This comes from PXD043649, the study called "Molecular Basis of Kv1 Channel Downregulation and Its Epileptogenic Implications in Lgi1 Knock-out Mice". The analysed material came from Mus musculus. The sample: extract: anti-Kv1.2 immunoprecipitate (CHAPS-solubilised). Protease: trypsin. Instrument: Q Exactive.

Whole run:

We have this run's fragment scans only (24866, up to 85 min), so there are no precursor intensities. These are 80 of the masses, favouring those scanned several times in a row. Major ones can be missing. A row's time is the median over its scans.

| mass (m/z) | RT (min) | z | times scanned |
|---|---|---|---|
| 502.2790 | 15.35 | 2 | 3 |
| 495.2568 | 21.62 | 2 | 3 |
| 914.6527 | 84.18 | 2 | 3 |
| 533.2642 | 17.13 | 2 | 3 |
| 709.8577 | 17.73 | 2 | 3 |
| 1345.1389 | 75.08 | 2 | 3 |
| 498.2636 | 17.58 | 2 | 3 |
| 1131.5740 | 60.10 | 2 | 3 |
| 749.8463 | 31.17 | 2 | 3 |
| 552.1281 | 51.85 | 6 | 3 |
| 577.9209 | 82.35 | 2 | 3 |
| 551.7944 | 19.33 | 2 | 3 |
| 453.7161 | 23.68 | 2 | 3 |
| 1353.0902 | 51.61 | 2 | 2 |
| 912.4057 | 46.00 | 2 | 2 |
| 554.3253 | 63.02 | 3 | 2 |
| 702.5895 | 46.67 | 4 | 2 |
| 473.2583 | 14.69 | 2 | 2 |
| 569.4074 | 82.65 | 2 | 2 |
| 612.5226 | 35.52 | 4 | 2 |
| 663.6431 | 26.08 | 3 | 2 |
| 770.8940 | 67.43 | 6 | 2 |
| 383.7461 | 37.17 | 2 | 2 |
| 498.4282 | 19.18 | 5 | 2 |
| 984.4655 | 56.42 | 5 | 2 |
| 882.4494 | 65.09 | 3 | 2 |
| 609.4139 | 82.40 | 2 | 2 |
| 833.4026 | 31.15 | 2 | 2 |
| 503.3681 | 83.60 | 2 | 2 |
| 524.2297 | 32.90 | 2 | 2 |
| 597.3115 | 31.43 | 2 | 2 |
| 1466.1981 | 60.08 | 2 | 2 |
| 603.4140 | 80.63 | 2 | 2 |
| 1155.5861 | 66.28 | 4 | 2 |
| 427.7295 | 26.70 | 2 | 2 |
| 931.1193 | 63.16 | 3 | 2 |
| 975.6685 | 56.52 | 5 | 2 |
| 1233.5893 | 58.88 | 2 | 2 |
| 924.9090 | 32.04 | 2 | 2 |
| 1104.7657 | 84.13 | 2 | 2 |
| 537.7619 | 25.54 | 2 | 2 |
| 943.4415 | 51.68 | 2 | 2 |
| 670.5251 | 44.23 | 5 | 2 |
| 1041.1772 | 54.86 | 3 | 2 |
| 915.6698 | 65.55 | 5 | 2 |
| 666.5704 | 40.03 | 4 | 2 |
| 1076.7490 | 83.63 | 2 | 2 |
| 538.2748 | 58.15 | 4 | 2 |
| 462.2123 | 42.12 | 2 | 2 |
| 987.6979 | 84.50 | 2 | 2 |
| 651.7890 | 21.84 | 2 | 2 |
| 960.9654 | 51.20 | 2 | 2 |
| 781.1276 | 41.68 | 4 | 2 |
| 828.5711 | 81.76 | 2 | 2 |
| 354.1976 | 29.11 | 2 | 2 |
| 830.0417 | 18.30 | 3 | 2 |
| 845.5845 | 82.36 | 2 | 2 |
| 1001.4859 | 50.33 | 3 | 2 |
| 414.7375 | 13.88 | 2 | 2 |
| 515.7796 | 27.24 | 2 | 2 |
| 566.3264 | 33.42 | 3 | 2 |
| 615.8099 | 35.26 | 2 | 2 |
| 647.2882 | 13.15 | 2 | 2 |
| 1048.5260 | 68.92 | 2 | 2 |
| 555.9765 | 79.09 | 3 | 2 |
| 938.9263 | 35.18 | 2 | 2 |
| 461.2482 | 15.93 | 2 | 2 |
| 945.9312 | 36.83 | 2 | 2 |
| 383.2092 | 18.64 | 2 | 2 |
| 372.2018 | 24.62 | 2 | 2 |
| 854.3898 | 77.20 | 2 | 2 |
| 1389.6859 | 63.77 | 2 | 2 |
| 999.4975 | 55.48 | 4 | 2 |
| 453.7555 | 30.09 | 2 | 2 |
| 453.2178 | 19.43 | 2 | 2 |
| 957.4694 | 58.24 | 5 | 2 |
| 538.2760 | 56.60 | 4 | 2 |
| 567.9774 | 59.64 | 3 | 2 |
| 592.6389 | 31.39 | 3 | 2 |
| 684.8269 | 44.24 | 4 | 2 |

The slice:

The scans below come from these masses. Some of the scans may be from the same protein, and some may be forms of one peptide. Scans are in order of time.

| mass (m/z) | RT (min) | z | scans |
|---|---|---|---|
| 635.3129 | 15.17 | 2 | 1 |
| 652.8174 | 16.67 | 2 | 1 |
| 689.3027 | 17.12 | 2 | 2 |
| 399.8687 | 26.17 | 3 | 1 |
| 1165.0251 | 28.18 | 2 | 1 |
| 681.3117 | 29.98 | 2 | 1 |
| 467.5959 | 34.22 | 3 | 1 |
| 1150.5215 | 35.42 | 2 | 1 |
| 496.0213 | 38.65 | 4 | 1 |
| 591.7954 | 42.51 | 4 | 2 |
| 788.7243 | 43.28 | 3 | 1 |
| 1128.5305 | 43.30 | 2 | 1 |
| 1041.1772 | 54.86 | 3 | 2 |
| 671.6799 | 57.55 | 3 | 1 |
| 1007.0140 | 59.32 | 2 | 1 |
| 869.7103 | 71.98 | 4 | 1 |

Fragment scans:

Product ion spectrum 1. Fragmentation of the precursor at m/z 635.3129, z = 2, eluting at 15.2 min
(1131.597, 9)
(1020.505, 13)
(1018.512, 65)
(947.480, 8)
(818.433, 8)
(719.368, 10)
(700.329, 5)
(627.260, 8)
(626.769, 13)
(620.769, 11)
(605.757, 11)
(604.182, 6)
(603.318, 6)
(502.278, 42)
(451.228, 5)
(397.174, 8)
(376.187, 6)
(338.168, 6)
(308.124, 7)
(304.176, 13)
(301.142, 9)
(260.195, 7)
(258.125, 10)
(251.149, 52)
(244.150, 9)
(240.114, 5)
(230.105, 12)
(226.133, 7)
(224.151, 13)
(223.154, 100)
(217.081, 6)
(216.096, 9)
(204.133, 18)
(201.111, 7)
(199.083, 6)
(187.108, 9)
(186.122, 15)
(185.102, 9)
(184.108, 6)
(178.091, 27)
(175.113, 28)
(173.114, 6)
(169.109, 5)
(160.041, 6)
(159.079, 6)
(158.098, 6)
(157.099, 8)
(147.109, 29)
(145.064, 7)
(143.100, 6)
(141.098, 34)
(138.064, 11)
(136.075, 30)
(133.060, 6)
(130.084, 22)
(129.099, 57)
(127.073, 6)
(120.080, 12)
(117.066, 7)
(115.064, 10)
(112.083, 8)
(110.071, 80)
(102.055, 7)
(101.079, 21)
Peptide call: K(cam)DVDNAYM(ox)IK
Estimated confidence: unlikely, 10%
Could also be: KD(cam)VDNAYM(ox)IK - unlikely, 10%; KDVD(cam)NAYM(ox)IK - unlikely, 5%; none of these - likely, 75%
The doubt is over which residue is modified.
Assigned peaks under the best match: y(2) 260.195; b(6) 700.329; y(1)-NH3 130.084; y(9)-CH4SO 1020.505; imm Y 136.075

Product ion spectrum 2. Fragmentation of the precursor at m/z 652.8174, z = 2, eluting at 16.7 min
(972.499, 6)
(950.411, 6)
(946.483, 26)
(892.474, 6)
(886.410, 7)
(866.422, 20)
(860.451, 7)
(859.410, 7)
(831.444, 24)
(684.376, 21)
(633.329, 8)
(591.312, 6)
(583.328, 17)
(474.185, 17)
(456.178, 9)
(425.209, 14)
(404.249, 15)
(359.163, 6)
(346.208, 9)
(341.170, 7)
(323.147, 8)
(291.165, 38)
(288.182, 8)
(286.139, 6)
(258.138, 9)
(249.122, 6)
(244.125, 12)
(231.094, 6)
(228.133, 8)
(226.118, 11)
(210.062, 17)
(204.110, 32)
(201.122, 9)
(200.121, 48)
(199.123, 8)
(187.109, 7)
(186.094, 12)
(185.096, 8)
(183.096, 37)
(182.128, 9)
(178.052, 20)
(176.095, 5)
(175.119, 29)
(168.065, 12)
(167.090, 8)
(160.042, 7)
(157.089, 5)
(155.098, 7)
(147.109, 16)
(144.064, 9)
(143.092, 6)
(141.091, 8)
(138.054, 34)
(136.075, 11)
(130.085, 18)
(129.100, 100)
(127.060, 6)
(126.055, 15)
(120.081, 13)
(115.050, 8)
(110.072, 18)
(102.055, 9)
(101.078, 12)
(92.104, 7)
Peptide call: DDKDFTGTIHR
Estimated confidence: confident, 99%
Assigned peaks: y(1) 175.119; y(5) 583.328; y(6) 684.376; y(7) 831.444; y(8) 946.483; b(3) 359.163; b(4) 474.185; b(4)-H2O 456.178; imm H 110.072; imm F 120.081

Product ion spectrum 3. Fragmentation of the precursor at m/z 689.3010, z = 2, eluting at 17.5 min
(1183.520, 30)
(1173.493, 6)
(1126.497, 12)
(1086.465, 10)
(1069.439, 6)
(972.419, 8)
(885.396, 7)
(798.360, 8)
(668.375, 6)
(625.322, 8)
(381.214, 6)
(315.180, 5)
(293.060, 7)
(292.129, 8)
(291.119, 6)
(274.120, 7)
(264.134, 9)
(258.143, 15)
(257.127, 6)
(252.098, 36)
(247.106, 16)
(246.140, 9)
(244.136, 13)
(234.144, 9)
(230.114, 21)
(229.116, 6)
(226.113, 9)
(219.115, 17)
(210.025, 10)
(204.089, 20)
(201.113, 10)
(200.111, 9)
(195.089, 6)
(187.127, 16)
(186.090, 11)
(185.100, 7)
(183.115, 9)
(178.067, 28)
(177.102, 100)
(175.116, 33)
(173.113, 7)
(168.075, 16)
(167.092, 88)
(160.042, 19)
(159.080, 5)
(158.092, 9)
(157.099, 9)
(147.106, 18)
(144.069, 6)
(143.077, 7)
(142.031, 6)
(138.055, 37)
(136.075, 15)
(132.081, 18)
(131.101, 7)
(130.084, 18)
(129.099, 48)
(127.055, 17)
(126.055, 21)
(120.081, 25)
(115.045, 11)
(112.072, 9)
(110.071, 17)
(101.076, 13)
Peptide call: H(cam)GGGGGGFGGGGFGSR
Estimated confidence: unlikely, 20%
Could also be: (cam)-HGGGGGGFGGGGFGSR - unlikely, 15%; none of these - likely, 65%
The doubt is over which residue is modified.
Assigned peaks under the best match: y(1) 175.116; y(14) 1126.497; y(15) 1183.520; y(1)-NH3 158.092; y(2)-H2O 244.136; b(3)-H2O 291.119; a(1) 167.092; int. FGS-H2O 274.120; int. FGS 292.129; imm H 110.071; imm F 120.081

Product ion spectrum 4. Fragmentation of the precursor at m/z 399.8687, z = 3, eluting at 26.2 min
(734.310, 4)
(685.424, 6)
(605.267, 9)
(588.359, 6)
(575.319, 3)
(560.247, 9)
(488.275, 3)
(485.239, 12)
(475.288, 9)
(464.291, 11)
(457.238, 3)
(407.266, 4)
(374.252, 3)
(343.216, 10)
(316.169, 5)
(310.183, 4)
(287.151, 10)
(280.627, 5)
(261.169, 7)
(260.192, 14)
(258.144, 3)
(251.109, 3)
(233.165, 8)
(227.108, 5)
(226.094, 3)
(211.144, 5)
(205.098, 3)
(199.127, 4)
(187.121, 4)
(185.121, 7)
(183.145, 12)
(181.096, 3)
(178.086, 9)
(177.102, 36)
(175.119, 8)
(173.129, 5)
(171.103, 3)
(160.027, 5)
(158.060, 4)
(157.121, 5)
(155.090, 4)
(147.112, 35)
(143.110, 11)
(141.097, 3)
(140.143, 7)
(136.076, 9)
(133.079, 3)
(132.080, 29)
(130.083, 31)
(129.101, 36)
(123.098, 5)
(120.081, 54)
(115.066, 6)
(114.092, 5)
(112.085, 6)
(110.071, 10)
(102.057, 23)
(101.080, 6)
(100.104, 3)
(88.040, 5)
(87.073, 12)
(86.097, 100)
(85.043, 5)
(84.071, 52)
Peptide call: FRE(cam)DEGFIK
Estimated confidence: unlikely, 35%
Could also be: FRED(cam)EGFIK - unlikely, 30%; (cam)-FREDEGFIK - unlikely, 10%; none of these - unlikely, 25%
The doubt is over which residue is modified.
Assigned peaks under the best match: y(1) 147.112; y(2) 260.192; y(3) 407.266; y(4) 464.291; b(4) 605.267; b(5) 734.310; y(1)-H2O 129.101; y(5)-H2O 575.319; b(2)-NH3 287.151; imm L/I 86.097; imm D 88.040; imm R-NH3 112.085; imm F 120.081

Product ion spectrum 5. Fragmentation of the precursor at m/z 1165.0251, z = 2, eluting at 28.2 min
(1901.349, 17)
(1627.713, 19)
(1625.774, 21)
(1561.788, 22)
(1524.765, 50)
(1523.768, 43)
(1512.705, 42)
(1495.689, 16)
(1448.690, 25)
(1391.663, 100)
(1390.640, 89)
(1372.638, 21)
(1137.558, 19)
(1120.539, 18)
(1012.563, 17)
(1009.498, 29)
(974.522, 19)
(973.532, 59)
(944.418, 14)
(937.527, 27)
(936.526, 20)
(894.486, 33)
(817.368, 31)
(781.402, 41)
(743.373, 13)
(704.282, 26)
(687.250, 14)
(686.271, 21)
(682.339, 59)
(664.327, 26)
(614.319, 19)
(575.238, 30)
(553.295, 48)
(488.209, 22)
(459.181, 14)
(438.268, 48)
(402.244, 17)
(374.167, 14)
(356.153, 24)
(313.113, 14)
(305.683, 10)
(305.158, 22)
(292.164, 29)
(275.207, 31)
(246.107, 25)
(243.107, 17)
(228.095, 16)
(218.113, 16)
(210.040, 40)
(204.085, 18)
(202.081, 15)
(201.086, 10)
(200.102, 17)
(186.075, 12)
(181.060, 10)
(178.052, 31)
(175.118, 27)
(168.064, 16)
Peptide call: (cam)-TSQNSELNNM(ox)QDLVEDYKK
Estimated confidence: likely, 75%
Could also be: none of these - unlikely, 25%
Assigned peaks: y(2) 275.207; y(3) 438.268; y(4) 553.295; y(5) 682.339; y(6) 781.402; y(7) 894.486; y(9) 1137.558; y(12) 1512.705; y(13) 1625.774; b(2) 246.107; b(3) 374.167; b(4) 488.209; b(5) 575.238; b(6) 704.282; b(7) 817.368; y(5)-H2O 664.327; y(9)-NH3 1120.539; y(12)-CH4SO 1448.690; y(12)-NH3 1495.689; y(13)-CH4SO 1561.788; b(2)-H2O 228.095; b(3)-H2O 356.153; b(6)-H2O 686.271; b(6)-NH3 687.250; a(2) 218.113; int. NS 202.081; int. QN 243.107; int. YK 292.164; int. QNSE 459.181

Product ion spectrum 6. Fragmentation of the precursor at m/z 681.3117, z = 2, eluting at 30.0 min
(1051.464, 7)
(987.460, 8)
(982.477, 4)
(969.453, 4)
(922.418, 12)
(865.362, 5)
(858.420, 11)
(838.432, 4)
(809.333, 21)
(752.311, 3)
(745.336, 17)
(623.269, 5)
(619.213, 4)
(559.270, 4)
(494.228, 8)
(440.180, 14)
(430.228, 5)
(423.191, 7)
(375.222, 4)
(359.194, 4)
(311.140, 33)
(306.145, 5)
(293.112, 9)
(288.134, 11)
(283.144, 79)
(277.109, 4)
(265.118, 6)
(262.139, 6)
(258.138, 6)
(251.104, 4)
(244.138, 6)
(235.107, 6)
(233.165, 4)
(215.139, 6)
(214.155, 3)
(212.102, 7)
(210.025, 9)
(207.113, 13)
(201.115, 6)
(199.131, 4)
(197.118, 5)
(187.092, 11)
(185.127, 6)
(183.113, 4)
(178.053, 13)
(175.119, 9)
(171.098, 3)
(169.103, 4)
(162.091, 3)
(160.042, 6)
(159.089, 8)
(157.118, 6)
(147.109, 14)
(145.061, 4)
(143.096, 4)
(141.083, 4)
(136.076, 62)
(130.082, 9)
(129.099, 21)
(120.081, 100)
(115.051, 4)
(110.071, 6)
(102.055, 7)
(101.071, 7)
Peptide call: FYELGEEAM(ox)EK
Estimated confidence: probable, 90%
Assigned peaks: y(3) 423.191; y(4) 494.228; y(5) 623.269; y(6) 752.311; y(7) 809.333; y(8) 922.418; y(9) 1051.464; b(2) 311.140; b(3) 440.180; y(3)-CH4SO 359.194; y(4)-CH4SO 430.228; y(5)-CH4SO 559.270; y(7)-CH4SO 745.336; y(8)-CH4SO 858.420; y(9)-CH4SO 987.460; a(2) 283.144; int. YE-CO 265.118; int. YE 293.112; imm E 102.055; imm F 120.081; imm Y 136.076

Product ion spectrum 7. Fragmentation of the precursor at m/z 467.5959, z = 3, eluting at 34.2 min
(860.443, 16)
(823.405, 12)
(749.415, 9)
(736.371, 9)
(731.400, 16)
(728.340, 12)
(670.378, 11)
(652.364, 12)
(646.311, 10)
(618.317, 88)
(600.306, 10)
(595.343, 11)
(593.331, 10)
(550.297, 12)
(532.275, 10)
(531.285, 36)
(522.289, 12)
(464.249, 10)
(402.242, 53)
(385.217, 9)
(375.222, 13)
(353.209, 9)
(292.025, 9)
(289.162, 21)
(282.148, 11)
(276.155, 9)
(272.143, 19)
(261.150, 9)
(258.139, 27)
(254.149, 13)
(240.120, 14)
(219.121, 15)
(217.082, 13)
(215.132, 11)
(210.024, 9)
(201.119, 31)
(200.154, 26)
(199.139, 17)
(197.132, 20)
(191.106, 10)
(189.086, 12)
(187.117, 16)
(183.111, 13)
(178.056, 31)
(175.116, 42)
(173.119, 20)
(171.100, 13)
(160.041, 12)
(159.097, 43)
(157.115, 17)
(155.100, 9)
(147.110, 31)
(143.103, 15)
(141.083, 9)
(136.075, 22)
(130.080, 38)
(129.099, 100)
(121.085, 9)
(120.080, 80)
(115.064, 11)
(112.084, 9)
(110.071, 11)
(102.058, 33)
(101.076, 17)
Peptide call: E(cam)IKIEISELNR
Estimated confidence: unlikely, 30%
Could also be: (cam)-EIKIEISELNR - unlikely, 20%; EIK(cam)IEISELNR - unlikely, 10%; EIKIE(cam)ISELNR - unlikely, 5%; none of these - unlikely, 35%
The doubt is over which residue is modified.
Assigned peaks under the best match: y(1) 175.116; y(2) 289.162; y(3) 402.242; y(4) 531.285; y(5) 618.317; y(6) 731.400; y(7) 860.443; b(5) 670.378; y(3)-NH3 385.217; y(5)-H2O 600.306; b(2)-H2O 282.148; b(5)-H2O 652.364

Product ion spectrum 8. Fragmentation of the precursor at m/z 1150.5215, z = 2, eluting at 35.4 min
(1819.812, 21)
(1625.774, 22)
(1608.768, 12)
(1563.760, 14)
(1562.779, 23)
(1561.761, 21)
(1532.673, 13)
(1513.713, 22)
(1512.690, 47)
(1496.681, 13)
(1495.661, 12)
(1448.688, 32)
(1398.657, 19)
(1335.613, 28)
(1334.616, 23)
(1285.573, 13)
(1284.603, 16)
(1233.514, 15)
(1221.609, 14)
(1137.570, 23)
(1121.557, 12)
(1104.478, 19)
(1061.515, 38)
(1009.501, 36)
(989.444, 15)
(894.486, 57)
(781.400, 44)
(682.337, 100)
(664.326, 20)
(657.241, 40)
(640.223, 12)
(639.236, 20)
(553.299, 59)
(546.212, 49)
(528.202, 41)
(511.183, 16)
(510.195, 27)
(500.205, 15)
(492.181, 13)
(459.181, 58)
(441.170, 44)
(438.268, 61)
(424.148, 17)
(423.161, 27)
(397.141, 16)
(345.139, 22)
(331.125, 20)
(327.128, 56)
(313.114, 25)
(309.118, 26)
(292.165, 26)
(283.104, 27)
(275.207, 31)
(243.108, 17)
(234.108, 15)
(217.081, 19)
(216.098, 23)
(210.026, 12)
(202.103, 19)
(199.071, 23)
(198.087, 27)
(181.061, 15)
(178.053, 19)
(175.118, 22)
Peptide call: (fo)-TSQNSELNNM(ox)QDLVEDYKK
Estimated confidence: probable, 90%
Assigned peaks: y(2) 275.207; y(3) 438.268; y(4) 553.299; y(5) 682.337; y(6) 781.400; y(7) 894.486; y(8) 1009.501; y(9) 1137.570; y(10) 1284.603; y(11) 1398.657; y(12) 1512.690; y(13) 1625.774; b(2) 217.081; b(3) 345.139; b(4) 459.181; b(5) 546.212; y(5)-H2O 664.326; y(12)-CH4SO 1448.688; y(12)-NH3 1495.661; y(13)-NH3 1608.768; b(2)-H2O 199.071; b(3)-H2O 327.128; b(4)-H2O 441.170; b(5)-H2O 528.202; b(6)-H2O 657.241; int. SQ-H2O 198.087; int. SQ 216.098; int. QN 243.108; int. YK 292.165; int. NSE-H2O 313.114; int. NSE 331.125

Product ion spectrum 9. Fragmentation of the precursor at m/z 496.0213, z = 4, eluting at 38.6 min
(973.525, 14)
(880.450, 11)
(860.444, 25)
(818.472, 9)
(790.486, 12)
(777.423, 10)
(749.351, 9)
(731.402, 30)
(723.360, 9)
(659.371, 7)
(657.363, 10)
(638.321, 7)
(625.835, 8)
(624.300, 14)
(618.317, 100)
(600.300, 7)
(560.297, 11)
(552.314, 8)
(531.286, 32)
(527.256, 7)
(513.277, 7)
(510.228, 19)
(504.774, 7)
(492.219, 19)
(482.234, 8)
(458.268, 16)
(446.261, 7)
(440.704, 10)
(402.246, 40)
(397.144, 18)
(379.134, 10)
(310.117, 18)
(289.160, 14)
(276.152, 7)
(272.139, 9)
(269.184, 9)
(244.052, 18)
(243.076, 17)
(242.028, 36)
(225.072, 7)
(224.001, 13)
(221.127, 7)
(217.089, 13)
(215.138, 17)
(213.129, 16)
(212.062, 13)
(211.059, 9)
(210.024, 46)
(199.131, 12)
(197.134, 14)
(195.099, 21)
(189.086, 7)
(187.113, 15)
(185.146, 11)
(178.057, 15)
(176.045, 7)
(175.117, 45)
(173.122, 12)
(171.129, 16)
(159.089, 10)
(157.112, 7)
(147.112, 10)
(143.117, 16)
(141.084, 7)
Peptide call: HGDSLKEIKIEISELNR
Estimated confidence: confident, 99%
Assigned peaks: y(1) 175.117; y(2) 289.160; y(3) 402.246; y(4) 531.286; y(5) 618.317; y(6) 731.402; y(7) 860.444; y(8) 973.525; b(3) 310.117; b(4) 397.144; b(5) 510.228; b(6) 638.321; b(8) 880.450; b(9)++ 504.774; b(11)++ 625.835; y(4)-H2O 513.277; y(5)-H2O 600.300; b(4)-H2O 379.134; b(5)-H2O 492.219; b(7)-H2O 749.351; b(10)-H2O++ 552.314; a(5) 482.234

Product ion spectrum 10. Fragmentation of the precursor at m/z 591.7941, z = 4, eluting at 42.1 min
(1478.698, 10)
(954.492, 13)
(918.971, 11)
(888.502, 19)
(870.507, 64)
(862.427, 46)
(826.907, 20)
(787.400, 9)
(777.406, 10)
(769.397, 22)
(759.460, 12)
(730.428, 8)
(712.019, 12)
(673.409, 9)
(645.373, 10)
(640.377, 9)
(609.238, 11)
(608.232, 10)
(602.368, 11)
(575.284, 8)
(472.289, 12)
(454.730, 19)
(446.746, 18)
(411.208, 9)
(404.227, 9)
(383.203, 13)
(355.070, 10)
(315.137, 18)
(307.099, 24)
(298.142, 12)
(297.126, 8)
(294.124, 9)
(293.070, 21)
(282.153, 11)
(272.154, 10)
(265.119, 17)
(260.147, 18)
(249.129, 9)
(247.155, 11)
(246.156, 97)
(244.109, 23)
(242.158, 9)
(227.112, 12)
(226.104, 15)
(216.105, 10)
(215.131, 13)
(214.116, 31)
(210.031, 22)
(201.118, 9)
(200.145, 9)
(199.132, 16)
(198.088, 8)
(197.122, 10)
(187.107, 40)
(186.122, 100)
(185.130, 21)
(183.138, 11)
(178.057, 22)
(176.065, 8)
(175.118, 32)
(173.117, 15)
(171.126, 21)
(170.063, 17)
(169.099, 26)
Peptide call: NVQDAIADAEQRGE(cam)HALKDAR
Estimated confidence: unlikely, 25%
Could also be: NVQDAIADAE(cam)QRGEHALKDAR - unlikely, 20%; NVQDAIADAEQRGEH(cam)ALKDAR - unlikely, 20%; none of these - unlikely, 35%
The doubt is over which residue is modified.
Assigned peaks under the best match: y(1) 175.118; y(2) 246.156; y(5) 602.368; y(6) 673.409; y(13)++ 769.397; y(14)++ 826.907; y(15)++ 862.427; y(15)+++ 575.284; y(16)++ 918.971; y(17)++ 954.492; b(2) 214.116; a(2) 186.122

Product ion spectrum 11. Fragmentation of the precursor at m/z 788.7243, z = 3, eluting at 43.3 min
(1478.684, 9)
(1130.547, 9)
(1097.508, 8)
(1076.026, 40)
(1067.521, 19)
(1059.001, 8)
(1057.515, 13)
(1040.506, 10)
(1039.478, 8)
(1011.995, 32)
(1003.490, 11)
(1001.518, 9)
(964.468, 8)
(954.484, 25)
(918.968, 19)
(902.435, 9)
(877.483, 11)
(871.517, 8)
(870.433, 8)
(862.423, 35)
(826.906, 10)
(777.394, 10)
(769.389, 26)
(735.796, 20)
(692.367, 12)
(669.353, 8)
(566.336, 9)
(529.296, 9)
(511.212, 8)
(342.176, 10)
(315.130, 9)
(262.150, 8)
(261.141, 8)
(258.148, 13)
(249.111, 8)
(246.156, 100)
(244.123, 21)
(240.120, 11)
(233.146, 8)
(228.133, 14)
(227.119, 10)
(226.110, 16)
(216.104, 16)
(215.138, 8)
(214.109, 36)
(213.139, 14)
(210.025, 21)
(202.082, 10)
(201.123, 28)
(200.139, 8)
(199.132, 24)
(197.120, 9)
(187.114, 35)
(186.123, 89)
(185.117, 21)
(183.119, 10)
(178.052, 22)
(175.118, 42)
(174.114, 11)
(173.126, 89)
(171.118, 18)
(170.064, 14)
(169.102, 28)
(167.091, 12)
Peptide call: NVQDAIADAEQRGE(cam)HALKDAR
Estimated confidence: unlikely, 25%
Could also be: NVQDAIADAEQRGEH(cam)ALKDAR - unlikely, 20%; NVQDAIADAEQRGEHALKD(cam)AR - unlikely, 20%; NVQDAIADAEQRGEHALK(cam)DAR - unlikely, 5%; none of these - unlikely, 30%
The doubt is over which residue is modified.
Assigned peaks under the best match: y(1) 175.118; y(2) 246.156; y(11)++ 669.353; y(13)++ 769.389; y(14)++ 826.906; y(15)++ 862.423; y(16)++ 918.968; y(17)++ 954.484; y(18)++ 1011.995; y(19)++ 1076.026; b(3) 342.176; y(18)-NH3++ 1003.490; y(19)-NH3++ 1067.521; b(5)-NH3 511.212; a(2) 186.123; int. QDA 315.130

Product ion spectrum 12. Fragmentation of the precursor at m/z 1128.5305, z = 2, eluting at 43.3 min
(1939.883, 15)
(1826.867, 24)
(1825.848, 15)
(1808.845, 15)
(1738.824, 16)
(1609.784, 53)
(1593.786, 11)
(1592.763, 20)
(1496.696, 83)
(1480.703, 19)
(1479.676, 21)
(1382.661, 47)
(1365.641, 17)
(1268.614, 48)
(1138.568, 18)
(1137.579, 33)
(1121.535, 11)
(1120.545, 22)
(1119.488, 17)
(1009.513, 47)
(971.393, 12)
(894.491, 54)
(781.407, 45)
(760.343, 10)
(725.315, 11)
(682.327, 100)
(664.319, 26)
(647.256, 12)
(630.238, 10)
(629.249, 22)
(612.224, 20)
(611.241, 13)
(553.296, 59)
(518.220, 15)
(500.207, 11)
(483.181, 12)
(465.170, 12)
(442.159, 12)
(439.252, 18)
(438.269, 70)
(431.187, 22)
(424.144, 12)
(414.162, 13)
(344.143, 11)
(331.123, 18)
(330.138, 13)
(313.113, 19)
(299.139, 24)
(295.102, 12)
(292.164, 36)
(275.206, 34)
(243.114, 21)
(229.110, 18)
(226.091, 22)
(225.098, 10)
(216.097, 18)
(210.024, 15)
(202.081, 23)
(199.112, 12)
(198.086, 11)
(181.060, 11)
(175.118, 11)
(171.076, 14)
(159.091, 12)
Against scan 8, this peptide measures about 43.98 Da lighter. Recurring here: that scan's y(2), y(3), y(4), y(6), y(7), y(8) and y(9).
Peptide call: TSQNSELNNMQDLVEDYKK
Estimated confidence: confident, 99%
Assigned peaks: y(2) 275.206; y(3) 438.269; y(4) 553.296; y(6) 781.407; y(7) 894.491; y(8) 1009.513; y(9) 1137.579; y(10) 1268.614; y(11) 1382.661; y(12) 1496.696; y(13) 1609.784; y(14) 1738.824; y(15) 1825.848; y(16) 1939.883; b(4) 431.187; b(5) 518.220; b(6) 647.256; b(7) 760.343; y(5)-H2O 664.319; y(9)-NH3 1120.545; y(11)-NH3 1365.641; y(12)-NH3 1479.676; y(13)-NH3 1592.763; y(15)-NH3 1808.845; b(2)-H2O 171.076; b(4)-NH3 414.162; b(5)-H2O 500.207; b(6)-H2O 629.249; b(6)-NH3 630.238; b(9)-NH3 971.393; int. SQ-H2O 198.086; int. NS 202.081; int. SQ 216.097; int. YK 292.164; int. NSE-H2O 313.113; int. SQN 330.138; int. NSE 331.123; int. VED 344.143

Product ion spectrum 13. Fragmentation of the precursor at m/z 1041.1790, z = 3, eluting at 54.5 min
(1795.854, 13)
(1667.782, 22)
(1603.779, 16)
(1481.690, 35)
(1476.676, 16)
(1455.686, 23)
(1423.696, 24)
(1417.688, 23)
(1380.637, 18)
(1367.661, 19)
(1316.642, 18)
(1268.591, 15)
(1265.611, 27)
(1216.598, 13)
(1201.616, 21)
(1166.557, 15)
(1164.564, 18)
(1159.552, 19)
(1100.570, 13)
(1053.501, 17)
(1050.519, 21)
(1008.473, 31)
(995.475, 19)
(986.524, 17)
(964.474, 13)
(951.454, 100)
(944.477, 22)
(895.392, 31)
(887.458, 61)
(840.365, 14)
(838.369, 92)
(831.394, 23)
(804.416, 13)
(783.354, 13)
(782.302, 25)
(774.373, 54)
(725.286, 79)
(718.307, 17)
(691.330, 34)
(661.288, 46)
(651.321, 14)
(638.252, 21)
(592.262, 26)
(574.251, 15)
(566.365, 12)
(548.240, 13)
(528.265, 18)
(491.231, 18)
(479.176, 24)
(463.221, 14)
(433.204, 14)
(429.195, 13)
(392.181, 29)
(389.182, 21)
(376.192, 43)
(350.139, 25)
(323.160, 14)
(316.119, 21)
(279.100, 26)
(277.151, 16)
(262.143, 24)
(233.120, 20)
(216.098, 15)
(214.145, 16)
Peptide call: VLYDAEISQIH(cam)QSVTDTNVILSM(ox)DNSR
Estimated confidence: probable, 90%
Assigned peaks: y(3) 376.192; y(5) 638.252; y(6) 725.286; y(7) 838.369; y(8) 951.454; y(9) 1050.519; y(10) 1164.564; y(11) 1265.611; y(12) 1380.637; y(13) 1481.690; y(15) 1667.782; y(16) 1795.854; y(17)++ 995.475; y(20)++ 1159.552; b(6) 691.330; b(7) 804.416; y(6)-CH4SO 661.288; y(7)-CH4SO 774.373; y(8)-CH4SO 887.458; y(9)-CH4SO 986.524; y(10)-CH4SO 1100.570; y(11)-CH4SO 1201.616; y(12)-CH4SO 1316.642; y(13)-CH4SO 1417.688; y(15)-CH4SO 1603.779; int. LYD 392.181; int. DAEI 429.195; int. LYDA 463.221; int. YDAE 479.176

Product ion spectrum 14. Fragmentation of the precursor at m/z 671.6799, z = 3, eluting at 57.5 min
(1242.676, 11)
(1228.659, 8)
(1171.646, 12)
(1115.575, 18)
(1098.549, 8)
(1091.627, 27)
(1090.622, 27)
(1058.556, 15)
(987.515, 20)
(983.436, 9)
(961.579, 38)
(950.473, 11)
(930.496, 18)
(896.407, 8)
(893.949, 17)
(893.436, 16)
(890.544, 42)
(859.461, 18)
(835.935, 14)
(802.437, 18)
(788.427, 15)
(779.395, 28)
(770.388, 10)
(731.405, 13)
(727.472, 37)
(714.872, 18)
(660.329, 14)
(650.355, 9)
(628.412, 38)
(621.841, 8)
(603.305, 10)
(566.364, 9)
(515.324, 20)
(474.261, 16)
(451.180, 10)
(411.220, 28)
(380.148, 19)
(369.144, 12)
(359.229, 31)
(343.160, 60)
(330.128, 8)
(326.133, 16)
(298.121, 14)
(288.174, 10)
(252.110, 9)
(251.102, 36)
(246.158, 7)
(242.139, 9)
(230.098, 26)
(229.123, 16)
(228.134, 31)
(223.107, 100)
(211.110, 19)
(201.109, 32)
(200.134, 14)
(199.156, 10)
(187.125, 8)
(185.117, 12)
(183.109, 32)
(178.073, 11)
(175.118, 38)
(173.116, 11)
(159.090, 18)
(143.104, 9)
Peptide call: LNDLEEALQQAKE(cam)DLAR
Estimated confidence: possible, 50%
Could also be: LNDLEE(cam)ALQQAKEDLAR - unlikely, 10%; LNDLEEALQQAK(cam)EDLAR - unlikely, 10%; none of these - unlikely, 30%
The doubt is over which residue is modified.
Assigned peaks under the best match: y(1) 175.118; y(2) 246.158; y(4) 474.261; y(5) 660.329; y(6) 788.427; y(7) 859.461; y(8) 987.515; y(9) 1115.575; y(10) 1228.659; y(11)++ 650.355; y(12)++ 714.872; y(13)++ 779.395; y(14)++ 835.935; y(16)++ 950.473; b(2) 228.134; b(3) 343.160; b(13)++ 770.388; y(4)-NH3++ 229.123; y(9)-NH3 1098.549; b(2)-NH3 211.110; b(3)-NH3 326.133; int. EEA 330.128

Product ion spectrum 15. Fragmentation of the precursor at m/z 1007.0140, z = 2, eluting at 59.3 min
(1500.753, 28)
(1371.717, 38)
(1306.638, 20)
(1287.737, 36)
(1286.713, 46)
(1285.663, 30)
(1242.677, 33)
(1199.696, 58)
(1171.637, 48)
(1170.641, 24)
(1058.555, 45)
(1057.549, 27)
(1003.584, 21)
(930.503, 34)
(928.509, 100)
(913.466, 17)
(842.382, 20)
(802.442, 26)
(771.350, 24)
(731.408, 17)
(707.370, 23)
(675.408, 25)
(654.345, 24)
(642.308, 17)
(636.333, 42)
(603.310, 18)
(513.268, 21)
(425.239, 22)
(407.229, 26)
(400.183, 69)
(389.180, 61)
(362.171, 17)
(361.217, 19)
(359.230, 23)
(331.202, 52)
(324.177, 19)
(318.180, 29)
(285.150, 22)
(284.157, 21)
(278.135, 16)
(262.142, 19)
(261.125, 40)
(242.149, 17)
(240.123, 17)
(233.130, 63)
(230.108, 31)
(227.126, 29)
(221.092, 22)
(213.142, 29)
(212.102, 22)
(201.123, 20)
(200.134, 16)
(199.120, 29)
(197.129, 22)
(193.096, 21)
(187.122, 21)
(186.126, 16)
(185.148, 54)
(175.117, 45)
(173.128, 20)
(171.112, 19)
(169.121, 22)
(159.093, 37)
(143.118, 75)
Peptide call: (cam)-LNDLEEALQQAKEDLAR
Estimated confidence: probable, 85%
Could also be: none of these - unlikely, 15%
Assigned peaks: y(1) 175.117; y(5) 603.310; y(6) 731.408; y(7) 802.442; y(8) 930.503; y(9) 1058.555; y(10) 1171.637; y(11) 1242.677; y(12) 1371.717; y(13) 1500.753; b(1) 171.112; b(3) 400.183; b(4) 513.268; b(5) 642.308; b(6) 771.350; b(7) 842.382; y(8)-NH3 913.466; a(1) 143.118

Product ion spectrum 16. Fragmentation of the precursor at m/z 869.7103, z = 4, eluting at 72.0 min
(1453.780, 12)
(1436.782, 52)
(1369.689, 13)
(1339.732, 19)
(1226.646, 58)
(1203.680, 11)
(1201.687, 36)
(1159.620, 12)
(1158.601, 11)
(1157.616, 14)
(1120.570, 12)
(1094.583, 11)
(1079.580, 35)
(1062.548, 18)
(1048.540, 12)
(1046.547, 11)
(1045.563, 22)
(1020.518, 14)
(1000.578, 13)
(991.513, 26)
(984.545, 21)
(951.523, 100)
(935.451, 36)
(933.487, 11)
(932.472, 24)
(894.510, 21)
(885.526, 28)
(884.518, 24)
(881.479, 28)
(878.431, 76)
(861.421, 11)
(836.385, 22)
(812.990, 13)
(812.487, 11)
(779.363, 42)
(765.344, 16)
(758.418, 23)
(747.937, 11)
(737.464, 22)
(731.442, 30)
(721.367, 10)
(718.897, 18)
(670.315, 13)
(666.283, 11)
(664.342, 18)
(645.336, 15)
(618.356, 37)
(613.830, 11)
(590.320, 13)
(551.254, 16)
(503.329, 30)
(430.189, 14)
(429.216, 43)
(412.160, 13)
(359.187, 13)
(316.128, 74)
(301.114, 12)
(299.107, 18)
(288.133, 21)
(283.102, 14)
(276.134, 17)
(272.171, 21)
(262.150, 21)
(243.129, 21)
Peptide call: WELLQQM(ox)NVGTRPIN(deam)LEPIFQGYIDSLKR
Estimated confidence: possible, 55%
Could also be: WELLQQM(ox)NVGTRPINLEPIFQGYIDSLKR picked at isotope +1 - unlikely, 10%; WELLQQM(ox)N(deam)VGTRPINLEPIFQGYIDSLKR - unlikely, 10%; none of these - unlikely, 25%
Assigned peaks under the best match: y(4) 503.329; y(5) 618.356; y(6) 731.442; y(7) 894.510; y(8) 951.523; y(9) 1079.580; y(10) 1226.646; y(10)++ 613.830; y(11) 1339.732; y(12) 1436.782; y(12)++ 718.897; y(20)++ 1159.620; b(2) 316.128; b(3) 429.216; b(17)++ 1020.518; y(9)-NH3 1062.548; a(2) 288.133; int. FQ 276.134

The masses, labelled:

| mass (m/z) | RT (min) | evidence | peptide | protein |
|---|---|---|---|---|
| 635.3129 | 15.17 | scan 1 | K(cam)DVDNAYM(ox)IK (only a guess) | KRT2 of Homo sapiens (or a close relative), a contaminant, if the peptide is right |
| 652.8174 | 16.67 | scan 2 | DDKDFTGTIHR | Kcna1 |
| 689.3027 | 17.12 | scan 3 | H(cam)GGGGGGFGGGGFGSR (only a guess) | KRT2 of Homo sapiens (or a close relative), a contaminant, if the peptide is right |
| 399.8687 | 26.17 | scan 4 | FRE(cam)DEGFIK (only a guess) | Kcna1 (or a close relative), if the peptide is right |
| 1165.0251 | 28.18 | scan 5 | (cam)-TSQNSELNNM(ox)QDLVEDYKK (uncertain) | KRT2 of Homo sapiens (or a close relative), a contaminant, if the peptide is right |
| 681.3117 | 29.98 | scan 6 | FYELGEEAM(ox)EK | Kcna1 |
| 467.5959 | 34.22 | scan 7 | E(cam)IKIEISELNR (only a guess) | KRT2 of Homo sapiens (or a close relative), a contaminant, if the peptide is right |
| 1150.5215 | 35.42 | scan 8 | (fo)-TSQNSELNNM(ox)QDLVEDYKK | KRT2 of Homo sapiens (or a close relative), a contaminant |
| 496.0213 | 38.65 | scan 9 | HGDSLKEIKIEISELNR | KRT2 of Homo sapiens (or a close relative), a contaminant |
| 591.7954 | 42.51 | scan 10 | NVQDAIADAEQRGE(cam)HALKDAR (only a guess) | KRT2 of Homo sapiens (or a close relative), a contaminant, if the peptide is right |
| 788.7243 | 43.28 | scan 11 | NVQDAIADAEQRGE(cam)HALKDAR (only a guess) | KRT2 of Homo sapiens (or a close relative), a contaminant, if the peptide is right |
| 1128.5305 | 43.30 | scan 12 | TSQNSELNNMQDLVEDYKK | KRT2 of Homo sapiens (or a close relative), a contaminant |
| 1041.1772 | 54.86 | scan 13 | VLYDAEISQIH(cam)QSVTDTNVILSM(ox)DNSR | KRT2 of Homo sapiens (or a close relative), a contaminant |
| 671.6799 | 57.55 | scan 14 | LNDLEEALQQAKE(cam)DLAR (uncertain) | KRT2 of Homo sapiens (or a close relative), a contaminant, if the peptide is right |
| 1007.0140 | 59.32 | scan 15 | (cam)-LNDLEEALQQAKEDLAR | KRT2 of Homo sapiens (or a close relative), a contaminant |
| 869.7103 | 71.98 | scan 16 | WELLQQM(ox)NVGTRPIN(deam)LEPIFQGYIDSLKR (uncertain) | KRT2 of Homo sapiens (or a close relative), a contaminant, if the peptide is right |

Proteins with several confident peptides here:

- Scans 2 and 6: 2 peptides of Potassium voltage-gated channel subfamily A member 1 (Kcna1, P16388). These scans cover residues 119-129 and 194-204 of its 495 residues. Scan 4 may belong here too.
- Scans 8, 9, 12, 13 and 15: 4 peptides of Keratin, type II cytoskeletal 2 epidermal (KRT2, P35908, Homo sapiens), a common contaminant. These scans cover residues 248-266, 315-341, 385-401 and 442-458 of its 639 residues. Scans 1, 3, 5, 7, 10, 11, 14 and 16 may belong here too.